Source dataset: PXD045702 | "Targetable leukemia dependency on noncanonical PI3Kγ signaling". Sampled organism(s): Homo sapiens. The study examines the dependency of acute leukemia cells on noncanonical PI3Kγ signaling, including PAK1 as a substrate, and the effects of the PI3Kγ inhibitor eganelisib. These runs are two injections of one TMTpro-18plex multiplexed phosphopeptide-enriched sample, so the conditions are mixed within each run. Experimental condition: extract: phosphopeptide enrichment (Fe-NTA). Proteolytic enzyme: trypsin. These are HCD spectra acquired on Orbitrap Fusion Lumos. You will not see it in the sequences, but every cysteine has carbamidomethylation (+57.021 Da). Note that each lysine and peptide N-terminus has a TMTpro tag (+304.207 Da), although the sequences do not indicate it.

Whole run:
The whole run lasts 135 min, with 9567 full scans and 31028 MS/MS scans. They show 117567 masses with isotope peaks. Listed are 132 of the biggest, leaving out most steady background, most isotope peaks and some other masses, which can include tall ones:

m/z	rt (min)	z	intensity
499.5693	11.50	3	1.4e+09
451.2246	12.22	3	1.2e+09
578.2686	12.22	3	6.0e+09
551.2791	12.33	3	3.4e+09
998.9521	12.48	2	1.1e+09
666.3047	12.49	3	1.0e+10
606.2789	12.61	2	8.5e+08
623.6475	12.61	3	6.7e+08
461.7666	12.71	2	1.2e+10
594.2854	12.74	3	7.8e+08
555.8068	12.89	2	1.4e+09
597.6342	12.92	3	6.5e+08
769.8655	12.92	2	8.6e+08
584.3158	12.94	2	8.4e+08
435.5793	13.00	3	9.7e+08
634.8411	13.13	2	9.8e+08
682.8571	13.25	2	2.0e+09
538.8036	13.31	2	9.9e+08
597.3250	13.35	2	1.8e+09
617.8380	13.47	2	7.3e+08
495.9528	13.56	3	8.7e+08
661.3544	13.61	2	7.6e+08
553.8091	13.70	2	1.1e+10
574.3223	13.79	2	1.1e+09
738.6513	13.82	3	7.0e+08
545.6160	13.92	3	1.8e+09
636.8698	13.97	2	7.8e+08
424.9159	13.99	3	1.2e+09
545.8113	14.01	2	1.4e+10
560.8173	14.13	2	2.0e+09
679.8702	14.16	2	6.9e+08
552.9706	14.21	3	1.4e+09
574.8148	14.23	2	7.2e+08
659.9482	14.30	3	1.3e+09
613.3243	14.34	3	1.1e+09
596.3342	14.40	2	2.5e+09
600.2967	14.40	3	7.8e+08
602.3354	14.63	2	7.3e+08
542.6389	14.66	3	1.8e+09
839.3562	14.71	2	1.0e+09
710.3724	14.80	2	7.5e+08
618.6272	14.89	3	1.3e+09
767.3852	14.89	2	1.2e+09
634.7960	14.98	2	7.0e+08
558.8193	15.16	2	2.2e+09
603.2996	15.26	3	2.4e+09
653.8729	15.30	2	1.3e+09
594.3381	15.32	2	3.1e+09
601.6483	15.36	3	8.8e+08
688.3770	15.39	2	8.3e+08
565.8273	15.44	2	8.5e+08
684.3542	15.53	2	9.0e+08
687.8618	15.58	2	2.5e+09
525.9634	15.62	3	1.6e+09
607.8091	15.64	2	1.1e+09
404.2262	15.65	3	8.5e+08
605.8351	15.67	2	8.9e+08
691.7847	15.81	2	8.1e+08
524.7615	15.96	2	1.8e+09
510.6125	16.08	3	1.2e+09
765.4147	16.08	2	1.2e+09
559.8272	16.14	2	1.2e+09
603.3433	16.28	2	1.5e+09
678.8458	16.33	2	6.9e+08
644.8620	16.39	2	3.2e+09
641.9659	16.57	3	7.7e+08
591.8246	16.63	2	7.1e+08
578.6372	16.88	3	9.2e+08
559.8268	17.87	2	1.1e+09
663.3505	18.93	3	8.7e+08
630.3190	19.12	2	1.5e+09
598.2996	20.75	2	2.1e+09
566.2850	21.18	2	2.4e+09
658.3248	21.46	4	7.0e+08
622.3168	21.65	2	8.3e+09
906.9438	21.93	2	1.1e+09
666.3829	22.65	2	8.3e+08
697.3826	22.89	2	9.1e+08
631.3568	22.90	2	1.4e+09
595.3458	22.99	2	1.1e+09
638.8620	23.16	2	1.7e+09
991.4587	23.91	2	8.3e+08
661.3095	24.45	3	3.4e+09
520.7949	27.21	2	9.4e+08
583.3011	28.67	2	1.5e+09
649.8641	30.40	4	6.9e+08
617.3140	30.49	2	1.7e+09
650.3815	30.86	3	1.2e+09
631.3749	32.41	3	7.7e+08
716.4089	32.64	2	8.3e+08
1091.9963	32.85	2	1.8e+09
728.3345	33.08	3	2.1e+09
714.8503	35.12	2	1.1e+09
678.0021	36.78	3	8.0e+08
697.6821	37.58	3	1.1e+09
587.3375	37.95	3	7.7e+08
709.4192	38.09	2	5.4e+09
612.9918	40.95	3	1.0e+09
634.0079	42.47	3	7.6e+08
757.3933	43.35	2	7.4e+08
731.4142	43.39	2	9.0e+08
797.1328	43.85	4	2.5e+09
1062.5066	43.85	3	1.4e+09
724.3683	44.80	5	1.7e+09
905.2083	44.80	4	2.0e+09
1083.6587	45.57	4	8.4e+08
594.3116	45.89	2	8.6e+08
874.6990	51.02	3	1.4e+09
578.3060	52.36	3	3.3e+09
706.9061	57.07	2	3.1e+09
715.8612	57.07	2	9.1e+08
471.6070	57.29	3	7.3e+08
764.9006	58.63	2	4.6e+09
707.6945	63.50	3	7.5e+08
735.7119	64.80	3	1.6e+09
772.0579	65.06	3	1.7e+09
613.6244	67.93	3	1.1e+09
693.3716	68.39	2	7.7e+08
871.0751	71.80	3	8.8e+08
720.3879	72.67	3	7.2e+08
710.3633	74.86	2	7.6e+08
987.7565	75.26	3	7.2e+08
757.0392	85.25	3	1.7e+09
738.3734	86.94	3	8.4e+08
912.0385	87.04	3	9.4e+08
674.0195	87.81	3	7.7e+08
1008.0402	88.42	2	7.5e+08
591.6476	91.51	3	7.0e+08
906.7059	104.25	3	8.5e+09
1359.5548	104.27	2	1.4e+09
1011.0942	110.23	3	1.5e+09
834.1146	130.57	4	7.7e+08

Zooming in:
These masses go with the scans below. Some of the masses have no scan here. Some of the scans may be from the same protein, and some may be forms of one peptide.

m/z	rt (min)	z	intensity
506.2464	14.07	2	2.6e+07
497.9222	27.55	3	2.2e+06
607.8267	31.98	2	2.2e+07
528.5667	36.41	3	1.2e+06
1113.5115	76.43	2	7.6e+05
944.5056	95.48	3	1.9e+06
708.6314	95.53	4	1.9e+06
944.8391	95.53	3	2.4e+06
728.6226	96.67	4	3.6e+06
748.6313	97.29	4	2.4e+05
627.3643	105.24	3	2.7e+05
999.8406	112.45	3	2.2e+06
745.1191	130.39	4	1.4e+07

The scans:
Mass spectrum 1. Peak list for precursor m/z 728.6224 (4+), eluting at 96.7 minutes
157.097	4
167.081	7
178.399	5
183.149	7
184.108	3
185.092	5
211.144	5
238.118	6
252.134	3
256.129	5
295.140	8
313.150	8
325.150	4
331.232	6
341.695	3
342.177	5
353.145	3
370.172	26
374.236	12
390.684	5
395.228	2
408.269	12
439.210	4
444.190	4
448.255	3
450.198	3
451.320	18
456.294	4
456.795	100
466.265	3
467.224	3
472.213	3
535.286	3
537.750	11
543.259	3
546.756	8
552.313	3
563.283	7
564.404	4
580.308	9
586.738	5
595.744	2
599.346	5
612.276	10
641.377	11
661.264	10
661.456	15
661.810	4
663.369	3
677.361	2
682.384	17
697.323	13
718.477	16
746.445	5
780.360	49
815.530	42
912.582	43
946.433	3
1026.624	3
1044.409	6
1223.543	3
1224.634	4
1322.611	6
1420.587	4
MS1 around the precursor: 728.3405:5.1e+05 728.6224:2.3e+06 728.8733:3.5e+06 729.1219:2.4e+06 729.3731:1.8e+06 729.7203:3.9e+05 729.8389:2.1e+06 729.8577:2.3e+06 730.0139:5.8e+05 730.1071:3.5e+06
Likeliest peptide: S[+79.9663]PQT[+79.9663]PSQMVPLPSANPPGPLK
Certainty: almost certain
From: B-cell CLL/lymphoma 9-like protein (BCL9L, Q86UU0)
Peak assignments: int(PS-CO) at 157.10, int(PS-H2O) at 167.08, int(PL-CO) at 183.15, int(PS) at 185.09, int(PL) at 211.14, int(PSA-H2O) at 238.12, int(PPG) at 252.13, int(PSA) at 256.13, int(PSQ-H2O) at 295.14, int(PSQ) at 313.15, y3++ at 331.23, int(PSAN) at 370.17, int(PLPS) at 395.23, y5++ at 408.27, int(PSQM) at 444.19, y1 at 451.32, y6++ at 456.80, int(PLPSA) at 466.27, int(PSANP) at 467.22, b1 at 472.21, int(PSQMV) at 543.26, y2 at 564.40, int(PLPSAN) at 580.31, b3-H3PO4 at 599.35, y10++ at 641.38, y3 at 661.46, b3 at 697.32, y4 at 718.48, y12++ at 746.45, b4-H3PO4 at 780.36, y5 at 815.53, y6 at 912.58, y7 at 1026.62, b6-H2O at 1044.41, b8-H3PO4 at 1223.54, b9-H3PO4 at 1322.61, b9 at 1420.59

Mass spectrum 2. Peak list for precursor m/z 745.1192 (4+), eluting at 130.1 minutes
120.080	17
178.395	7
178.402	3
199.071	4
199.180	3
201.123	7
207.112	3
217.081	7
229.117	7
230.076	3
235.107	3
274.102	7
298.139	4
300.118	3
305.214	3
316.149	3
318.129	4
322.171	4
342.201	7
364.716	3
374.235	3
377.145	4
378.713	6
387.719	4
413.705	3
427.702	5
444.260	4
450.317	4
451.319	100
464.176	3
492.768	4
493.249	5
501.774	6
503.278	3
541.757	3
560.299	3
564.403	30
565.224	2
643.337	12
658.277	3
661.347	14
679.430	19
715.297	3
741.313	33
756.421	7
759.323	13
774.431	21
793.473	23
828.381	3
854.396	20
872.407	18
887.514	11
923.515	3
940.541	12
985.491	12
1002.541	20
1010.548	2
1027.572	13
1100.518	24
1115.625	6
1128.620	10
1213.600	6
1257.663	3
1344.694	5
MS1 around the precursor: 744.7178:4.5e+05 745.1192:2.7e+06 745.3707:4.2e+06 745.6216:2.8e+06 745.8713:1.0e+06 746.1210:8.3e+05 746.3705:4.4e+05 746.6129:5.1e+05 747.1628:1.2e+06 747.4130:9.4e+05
Likeliest peptide: S[+79.9663]EGTLIDLSEGFSETSFNDIK
Certainty: almost certain
From: SH3 domain-binding protein 4 (SH3BP4, Q9P0V3)
Peak assignments: imm. F at 120.08, int(SE-H2O) at 199.07, int(LS) at 201.12, int(FS-CO) at 207.11, int(SE) at 217.08, int(ID) at 229.12, int(ND) at 230.08, int(FS) at 235.11, int(SEG) at 274.10, int(DLS-H2O) at 298.14, int(SET-H2O) at 300.12, intact tag at 305.21, int(DLS) at 316.15, int(SET) at 318.13, int(LID) at 342.20, int(FND) at 377.15, y1 at 451.32, int(SFND) at 464.18, b2-H3PO4 at 503.28, b3-H3PO4 at 560.30, y2 at 564.40, b3 at 658.28, b4-H3PO4 at 661.35, y3 at 679.43, b4-H2O at 741.31, b4 at 759.32, b5-H3PO4 at 774.43, y4 at 793.47, b5-H2O at 854.40, b5 at 872.41, b6-H3PO4 at 887.51, y5-NH3 at 923.52, y5 at 940.54, b6 at 985.49, b7-H3PO4 at 1002.54, y6-NH3 at 1010.55, y6 at 1027.57, b7 at 1100.52, b8-H3PO4 at 1115.63, y7 at 1128.62, b8 at 1213.60, y8 at 1257.66, y9 at 1344.69

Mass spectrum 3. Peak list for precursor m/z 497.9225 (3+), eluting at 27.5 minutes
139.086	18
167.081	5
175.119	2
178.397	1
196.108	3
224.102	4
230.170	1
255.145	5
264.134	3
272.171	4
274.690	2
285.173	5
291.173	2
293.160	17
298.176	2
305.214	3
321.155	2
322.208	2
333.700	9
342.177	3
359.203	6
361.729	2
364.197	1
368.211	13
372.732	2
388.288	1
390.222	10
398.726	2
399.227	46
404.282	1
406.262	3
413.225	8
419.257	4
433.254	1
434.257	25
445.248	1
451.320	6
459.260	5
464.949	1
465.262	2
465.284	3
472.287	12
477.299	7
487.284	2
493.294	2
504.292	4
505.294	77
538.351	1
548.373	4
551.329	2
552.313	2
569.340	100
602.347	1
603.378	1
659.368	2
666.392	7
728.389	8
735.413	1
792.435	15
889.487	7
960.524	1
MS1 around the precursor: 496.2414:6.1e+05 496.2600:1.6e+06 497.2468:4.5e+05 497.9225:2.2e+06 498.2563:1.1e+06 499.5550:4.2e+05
Likeliest peptide: EAPGS[+79.9663]PPLSPR
Certainty: almost certain
From: B-cell CLL/lymphoma 9-like protein (BCL9L, Q86UU0)
Peak assignments: y1 at 175.12, y2-NH3 at 255.15, y2 at 272.17, y5++ at 285.17, int(PLS) at 298.18, intact tag at 305.21, y6++ at 333.70, y3-NH3 at 342.18, y3 at 359.20, y7-H3PO4++ at 368.21, a1 at 406.26, b1 at 434.26, y9-H3PO4++ at 445.25, prec-H3PO4+++ at 465.26, y4 at 472.29, a2 at 477.30, b2-H2O at 487.28, b2 at 505.29, y5-H2O at 551.33, y5-NH3 at 552.31, y5 at 569.34, b3 at 602.35, b4 at 659.37, y6 at 666.39, b5-H3PO4 at 728.39, y7-H3PO4 at 735.41, y8-H3PO4 at 792.44, y9-H3PO4 at 889.49, y10-H3PO4 at 960.52

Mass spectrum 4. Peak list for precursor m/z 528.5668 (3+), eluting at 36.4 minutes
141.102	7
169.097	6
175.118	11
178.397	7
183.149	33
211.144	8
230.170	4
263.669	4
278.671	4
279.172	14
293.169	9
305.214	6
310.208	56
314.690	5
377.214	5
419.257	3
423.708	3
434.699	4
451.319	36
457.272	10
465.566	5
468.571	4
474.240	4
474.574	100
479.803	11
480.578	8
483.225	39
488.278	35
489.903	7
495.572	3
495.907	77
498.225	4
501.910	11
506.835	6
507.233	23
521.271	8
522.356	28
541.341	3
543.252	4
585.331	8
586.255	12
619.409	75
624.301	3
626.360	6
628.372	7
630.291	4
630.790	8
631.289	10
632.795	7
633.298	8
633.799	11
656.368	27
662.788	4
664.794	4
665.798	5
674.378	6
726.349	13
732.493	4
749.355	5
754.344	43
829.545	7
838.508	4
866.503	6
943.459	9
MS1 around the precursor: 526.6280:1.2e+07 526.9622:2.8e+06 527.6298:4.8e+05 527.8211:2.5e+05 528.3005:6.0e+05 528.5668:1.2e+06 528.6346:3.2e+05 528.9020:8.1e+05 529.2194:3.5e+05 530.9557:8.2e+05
Likeliest peptide: no confident match

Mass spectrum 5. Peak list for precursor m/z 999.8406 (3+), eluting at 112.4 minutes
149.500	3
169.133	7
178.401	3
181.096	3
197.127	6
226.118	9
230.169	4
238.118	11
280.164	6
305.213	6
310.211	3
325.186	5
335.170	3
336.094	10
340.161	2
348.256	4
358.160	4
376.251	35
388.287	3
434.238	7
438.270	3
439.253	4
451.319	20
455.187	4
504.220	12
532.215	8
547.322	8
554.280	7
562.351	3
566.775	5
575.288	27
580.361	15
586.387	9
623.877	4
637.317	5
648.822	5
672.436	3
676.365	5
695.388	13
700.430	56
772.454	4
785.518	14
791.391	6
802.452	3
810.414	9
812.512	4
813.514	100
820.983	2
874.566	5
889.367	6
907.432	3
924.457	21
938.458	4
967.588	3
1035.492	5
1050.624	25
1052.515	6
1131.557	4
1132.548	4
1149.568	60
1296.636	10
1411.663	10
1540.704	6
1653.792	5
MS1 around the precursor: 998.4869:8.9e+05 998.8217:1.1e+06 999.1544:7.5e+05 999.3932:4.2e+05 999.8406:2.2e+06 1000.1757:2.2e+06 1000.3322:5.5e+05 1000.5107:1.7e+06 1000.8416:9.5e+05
Likeliest peptide: APLNIPGT[+79.9663]PVLEDFPQNDDEK
Certainty: almost certain
From: Condensin complex subunit 2 (NCAPH, Q15003)
Peak assignments: int(PV-CO) at 169.13, int(PV) at 197.13, int(PQ) at 226.12, intact tag at 305.21, int(PVL) at 310.21, int(PLN) at 325.19, int(PGT[+79.9663]) at 336.09, int(PQN) at 340.16, a1 at 348.26, int(LED) at 358.16, b1 at 376.25, int(PLNI) at 438.27, int(PVLE) at 439.25, y1 at 451.32, int(PQND) at 455.19, int(PGT[+79.9663]PV) at 532.22, int(PVLED) at 554.28, y2-H2O at 562.35, y7-NH3++ at 566.78, y7++ at 575.29, y2 at 580.36, b3 at 586.39, y8++ at 648.82, a4 at 672.44, y3 at 695.39, b4 at 700.43, a5 at 785.52, y4 at 810.41, b5 at 813.51, y5-NH3 at 907.43, y5 at 924.46, b7 at 967.59, y6-NH3 at 1035.49, b8-H3PO4 at 1050.62, y6 at 1052.52, y7-NH3 at 1132.55, y7 at 1149.57, y8 at 1296.64, y9 at 1411.66, y10 at 1540.70, y11 at 1653.79

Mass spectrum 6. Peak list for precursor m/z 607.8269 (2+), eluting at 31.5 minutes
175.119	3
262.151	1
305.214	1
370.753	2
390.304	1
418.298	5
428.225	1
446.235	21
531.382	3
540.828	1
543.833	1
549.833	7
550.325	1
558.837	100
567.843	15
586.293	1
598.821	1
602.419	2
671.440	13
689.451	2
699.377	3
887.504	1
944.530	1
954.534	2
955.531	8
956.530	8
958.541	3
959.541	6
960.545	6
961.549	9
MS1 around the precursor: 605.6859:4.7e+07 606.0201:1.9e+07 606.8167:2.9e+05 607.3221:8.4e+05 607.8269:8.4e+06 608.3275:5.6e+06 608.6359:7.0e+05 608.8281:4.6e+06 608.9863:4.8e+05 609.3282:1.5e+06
Likeliest peptide: LLAS[+79.9663]PSSR
Certainty: highly likely
Other possibilities: LLASPS[+79.9663]SR (less likely)
From: Condensin complex subunit 2 (NCAPH, Q15003)
Peak assignments under the best match: y1 at 175.12, y2 at 262.15, intact tag at 305.21, a1 at 390.30, b1 at 418.30, y4-H2O at 428.23, y4 at 446.24, b2 at 531.38, prec-H3PO4++ at 558.84, y6-H3PO4 at 586.29, prec-H2O++ at 598.82, b3 at 602.42, b4-H3PO4 at 671.44, y7-H3PO4 at 699.38

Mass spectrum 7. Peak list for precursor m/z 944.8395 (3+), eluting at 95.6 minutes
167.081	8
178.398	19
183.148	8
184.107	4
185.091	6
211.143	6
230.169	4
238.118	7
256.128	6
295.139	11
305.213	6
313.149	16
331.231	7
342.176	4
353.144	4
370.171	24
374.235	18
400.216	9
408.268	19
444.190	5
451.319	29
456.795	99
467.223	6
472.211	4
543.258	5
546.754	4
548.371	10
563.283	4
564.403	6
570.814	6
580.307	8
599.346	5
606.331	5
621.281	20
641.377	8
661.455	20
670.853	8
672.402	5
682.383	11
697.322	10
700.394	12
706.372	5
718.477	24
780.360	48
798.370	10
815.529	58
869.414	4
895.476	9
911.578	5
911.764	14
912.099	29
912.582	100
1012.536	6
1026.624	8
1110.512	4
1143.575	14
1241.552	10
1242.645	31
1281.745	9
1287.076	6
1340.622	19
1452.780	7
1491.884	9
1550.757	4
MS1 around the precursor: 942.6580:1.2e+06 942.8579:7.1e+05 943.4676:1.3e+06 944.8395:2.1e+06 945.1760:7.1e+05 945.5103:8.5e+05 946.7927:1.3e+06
Likeliest peptide: S[+79.9663]PQTPSQMVPLPSANPPGPLK via the M+1 peak
Certainty: almost certain
From: B-cell CLL/lymphoma 9-like protein (BCL9L, Q86UU0)
Peak assignments: int(PS-H2O) at 167.08, int(PL-CO) at 183.15, int(PS) at 185.09, int(PL) at 211.14, int(PSA-H2O) at 238.12, int(PSA) at 256.13, int(PSQ-H2O) at 295.14, intact tag at 305.21, int(PSQ) at 313.15, y3++ at 331.23, int(PSAN) at 370.17, y5++ at 408.27, int(PSQM) at 444.19, y1 at 451.32, y6++ at 456.80, int(PSANP) at 467.22, b1 at 472.21, int(PSQMV) at 543.26, y2 at 564.40, int(PLPSAN) at 580.31, b3-H3PO4 at 599.35, y10++ at 641.38, y3 at 661.46, b3 at 697.32, b4-H3PO4 at 700.39, y4 at 718.48, b4-H2O at 780.36, b4 at 798.37, y5 at 815.53, y6 at 912.58, b7-H3PO4 at 1012.54, y7 at 1026.62, b7 at 1110.51, b8-H3PO4 at 1143.58, b8 at 1241.55, b9-H3PO4 at 1242.65, y10 at 1281.75, b9 at 1340.62, b11-H3PO4 at 1452.78, y12 at 1491.88, b11 at 1550.76

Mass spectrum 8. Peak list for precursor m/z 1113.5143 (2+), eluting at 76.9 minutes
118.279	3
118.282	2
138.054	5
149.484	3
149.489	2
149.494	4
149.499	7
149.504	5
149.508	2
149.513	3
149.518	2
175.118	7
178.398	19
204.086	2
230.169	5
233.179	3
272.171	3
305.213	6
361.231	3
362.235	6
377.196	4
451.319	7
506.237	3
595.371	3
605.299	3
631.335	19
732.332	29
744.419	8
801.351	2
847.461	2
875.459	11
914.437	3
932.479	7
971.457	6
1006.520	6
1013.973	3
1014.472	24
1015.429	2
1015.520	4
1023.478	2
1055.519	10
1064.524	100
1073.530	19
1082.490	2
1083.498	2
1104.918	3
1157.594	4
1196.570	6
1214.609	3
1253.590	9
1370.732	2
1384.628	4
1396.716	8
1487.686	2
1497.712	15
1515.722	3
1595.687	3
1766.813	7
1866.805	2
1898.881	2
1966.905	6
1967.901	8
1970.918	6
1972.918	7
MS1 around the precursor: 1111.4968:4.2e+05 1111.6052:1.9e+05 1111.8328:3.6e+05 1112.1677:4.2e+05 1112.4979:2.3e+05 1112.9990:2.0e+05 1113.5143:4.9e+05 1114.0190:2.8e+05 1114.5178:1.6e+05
Likeliest peptide: GPGDLMGPQGLS[+79.9663]PEEMAR
Certainty: almost certain
From: B-cell CLL/lymphoma 9-like protein (BCL9L, Q86UU0)
Peak assignments: y1 at 175.12, intact tag at 305.21, b1 at 362.24, y3 at 377.20, y4 at 506.24, b4 at 631.34, y6 at 732.33, b5 at 744.42, y7-H3PO4 at 801.35, a6 at 847.46, b6 at 875.46, y8-H3PO4 at 914.44, b7 at 932.48, y9-H3PO4 at 971.46, prec-H3PO4++ at 1064.52, b9 at 1157.59, y11-H3PO4 at 1196.57, b10 at 1214.61, y12-H3PO4 at 1253.59, y13-H3PO4 at 1384.63, b12-H3PO4 at 1396.72, y14-H3PO4 at 1497.71, y14 at 1595.69, y17-H3PO4 at 1766.81

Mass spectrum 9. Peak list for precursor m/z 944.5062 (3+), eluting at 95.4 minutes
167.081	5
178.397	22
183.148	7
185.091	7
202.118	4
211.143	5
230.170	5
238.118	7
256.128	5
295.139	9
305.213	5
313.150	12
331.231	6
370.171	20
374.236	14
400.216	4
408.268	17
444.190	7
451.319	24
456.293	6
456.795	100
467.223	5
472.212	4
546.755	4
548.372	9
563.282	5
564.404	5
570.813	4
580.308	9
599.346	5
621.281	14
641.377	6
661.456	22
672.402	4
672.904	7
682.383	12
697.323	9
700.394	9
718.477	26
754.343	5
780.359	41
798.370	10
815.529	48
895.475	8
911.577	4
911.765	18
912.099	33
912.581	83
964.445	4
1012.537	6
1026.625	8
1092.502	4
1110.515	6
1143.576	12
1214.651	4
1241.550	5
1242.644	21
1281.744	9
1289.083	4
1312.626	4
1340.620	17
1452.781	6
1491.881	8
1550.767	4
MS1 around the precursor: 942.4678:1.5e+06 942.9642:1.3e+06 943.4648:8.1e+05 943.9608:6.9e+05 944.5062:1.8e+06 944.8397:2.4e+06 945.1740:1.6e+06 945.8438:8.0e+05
Compared with scan 1, this peptide measures about 79.96 Da lighter. The peaks in common include scan 1's y3++, y4, y5, y5++, y6, y6++, y7 and y10++. Shifted by that mass: that scan's b9 to 1340.62.
Likeliest peptide: S[+79.9663]PQTPSQMVPLPSANPPGPLK
Certainty: almost certain
From: B-cell CLL/lymphoma 9-like protein (BCL9L, Q86UU0)
Peak assignments: int(PS-H2O) at 167.08, int(PL-CO) at 183.15, int(PS) at 185.09, int(PL) at 211.14, int(PSA-H2O) at 238.12, int(PSA) at 256.13, int(PSQ-H2O) at 295.14, intact tag at 305.21, int(PSQ) at 313.15, y3++ at 331.23, int(PSAN) at 370.17, y5++ at 408.27, int(PSQM) at 444.19, y1 at 451.32, y6++ at 456.80, int(PSANP) at 467.22, b1 at 472.21, y2 at 564.40, int(PLPSAN) at 580.31, b3-H3PO4 at 599.35, y10++ at 641.38, y3 at 661.46, b3 at 697.32, b4-H3PO4 at 700.39, y4 at 718.48, b4-H2O at 780.36, b4 at 798.37, y5 at 815.53, y6 at 912.58, b6-H2O at 964.45, b7-H3PO4 at 1012.54, y7 at 1026.63, b7-H2O at 1092.50, b7 at 1110.52, b8-H3PO4 at 1143.58, b8 at 1241.55, b9-H3PO4 at 1242.64, y10 at 1281.74, a9 at 1312.63, b9 at 1340.62, b11-H3PO4 at 1452.78, y12 at 1491.88, b11 at 1550.77

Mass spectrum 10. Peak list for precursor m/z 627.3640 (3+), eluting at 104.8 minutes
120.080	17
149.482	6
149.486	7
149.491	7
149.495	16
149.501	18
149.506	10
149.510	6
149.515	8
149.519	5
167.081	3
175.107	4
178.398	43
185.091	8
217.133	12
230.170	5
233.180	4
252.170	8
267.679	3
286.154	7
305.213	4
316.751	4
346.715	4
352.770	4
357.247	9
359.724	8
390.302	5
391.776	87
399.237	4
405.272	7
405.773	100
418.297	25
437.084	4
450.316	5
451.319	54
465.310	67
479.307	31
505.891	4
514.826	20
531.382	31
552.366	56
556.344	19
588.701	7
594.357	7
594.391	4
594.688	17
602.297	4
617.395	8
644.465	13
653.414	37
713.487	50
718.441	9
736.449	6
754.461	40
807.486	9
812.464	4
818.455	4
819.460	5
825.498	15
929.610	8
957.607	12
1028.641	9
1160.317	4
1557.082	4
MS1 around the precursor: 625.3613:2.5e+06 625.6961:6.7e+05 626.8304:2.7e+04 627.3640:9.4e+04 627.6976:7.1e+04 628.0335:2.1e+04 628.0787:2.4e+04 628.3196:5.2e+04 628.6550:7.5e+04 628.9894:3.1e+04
Likeliest peptide: IILS[+79.9663]PFATTTK
Certainty: almost certain
From: SH3 domain-binding protein 4 (SH3BP4, Q9P0V3)
Peak assignments: imm. F at 120.08, y2-H2O++ at 267.68, intact tag at 305.21, a1 at 390.30, b1 at 418.30, y1 at 451.32, b2 at 531.38, y2 at 552.37, b3 at 644.47, y3 at 653.41, b4-H3PO4 at 713.49, y4-H2O at 736.45, y4 at 754.46, y5-H2O at 807.49, y5 at 825.50, b6-H3PO4 at 957.61, b7-H3PO4 at 1028.64

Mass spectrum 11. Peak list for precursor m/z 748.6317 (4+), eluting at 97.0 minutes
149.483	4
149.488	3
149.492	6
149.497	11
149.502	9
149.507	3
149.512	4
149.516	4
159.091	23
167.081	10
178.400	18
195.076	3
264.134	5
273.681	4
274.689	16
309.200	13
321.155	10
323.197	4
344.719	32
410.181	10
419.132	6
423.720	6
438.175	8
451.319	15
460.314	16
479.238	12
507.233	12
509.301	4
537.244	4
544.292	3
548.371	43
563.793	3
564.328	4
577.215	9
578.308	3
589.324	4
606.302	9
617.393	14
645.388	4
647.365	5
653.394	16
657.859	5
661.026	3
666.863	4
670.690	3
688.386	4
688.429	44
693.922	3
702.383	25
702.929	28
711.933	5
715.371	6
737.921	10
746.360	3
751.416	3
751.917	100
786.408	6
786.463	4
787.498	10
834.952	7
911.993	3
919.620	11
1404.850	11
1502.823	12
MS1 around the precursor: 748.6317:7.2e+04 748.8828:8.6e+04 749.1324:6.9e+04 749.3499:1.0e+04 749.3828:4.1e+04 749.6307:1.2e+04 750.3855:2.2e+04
Likeliest peptide: LKS[+79.9663]PSMAVPS[+79.9663]PGWVAS[+79.9663]PK
Certainty: highly likely
From: B-cell CLL/lymphoma 9-like protein (BCL9L, Q86UU0)
Peak assignments: imm. W at 159.09, y2++ at 274.69, y3-H3PO4++ at 309.20, y4-H3PO4++ at 344.72, int(PS[+79.9663]PG) at 419.13, y1 at 451.32, b3-H3PO4++ at 460.31, b3++ at 509.30, y2 at 548.37, y8-H3PO4++ at 564.33, y3-H3PO4 at 617.39, b7-H3PO4++ at 653.39, b6-H2O++ at 657.86, b6++ at 666.86, y4-H3PO4 at 688.43, b7++ at 702.38, b8-H3PO4++ at 702.93, y3 at 715.37, b8++ at 751.92, y4 at 786.41, y5-H3PO4 at 787.50, b10-H3PO4++ at 834.95, b12-H3PO4++ at 911.99, b3-H3PO4 at 919.62, b8-H3PO4 at 1404.85, b8 at 1502.82

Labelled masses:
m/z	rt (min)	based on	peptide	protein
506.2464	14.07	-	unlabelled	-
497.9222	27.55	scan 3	EAPGS[+79.9663]PPLSPR	BCL9L
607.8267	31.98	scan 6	LLAS[+79.9663]PSSR (site uncertain)	NCAPH
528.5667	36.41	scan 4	unlabelled	-
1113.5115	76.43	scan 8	GPGDLMGPQGLS[+79.9663]PEEMAR	BCL9L
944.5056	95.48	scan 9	S[+79.9663]PQTPSQMVPLPSANPPGPLK	BCL9L
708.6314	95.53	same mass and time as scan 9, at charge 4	S[+79.9663]PQTPSQMVPLPSANPPGPLK	BCL9L
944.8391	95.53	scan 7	S[+79.9663]PQTPSQMVPLPSANPPGPLK via the M+1 peak	BCL9L
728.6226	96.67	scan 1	S[+79.9663]PQT[+79.9663]PSQMVPLPSANPPGPLK	BCL9L
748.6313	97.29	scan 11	LKS[+79.9663]PSMAVPS[+79.9663]PGWVAS[+79.9663]PK	BCL9L
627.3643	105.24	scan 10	IILS[+79.9663]PFATTTK	SH3BP4
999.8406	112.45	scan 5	APLNIPGT[+79.9663]PVLEDFPQNDDEK	NCAPH
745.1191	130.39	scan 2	S[+79.9663]EGTLIDLSEGFSETSFNDIK	SH3BP4

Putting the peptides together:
- Scans 1, 3, 7, 8, 9 and 11: 4 peptides of B-cell CLL/lymphoma 9-like protein (BCL9L, Q86UU0). These scans cover residues 17-27, 802-819, 954-974 and 995-1012 of its 1499 residues.
- Scans 2 and 10: 2 peptides of SH3 domain-binding protein 4 (SH3BP4, Q9P0V3). These scans cover residues 19-39 and 634-644 of its 963 residues.
- Scans 5 and 6: 2 peptides of Condensin complex subunit 2 (NCAPH, Q15003). These scans cover residues 42-62 and 84-91 of its 741 residues.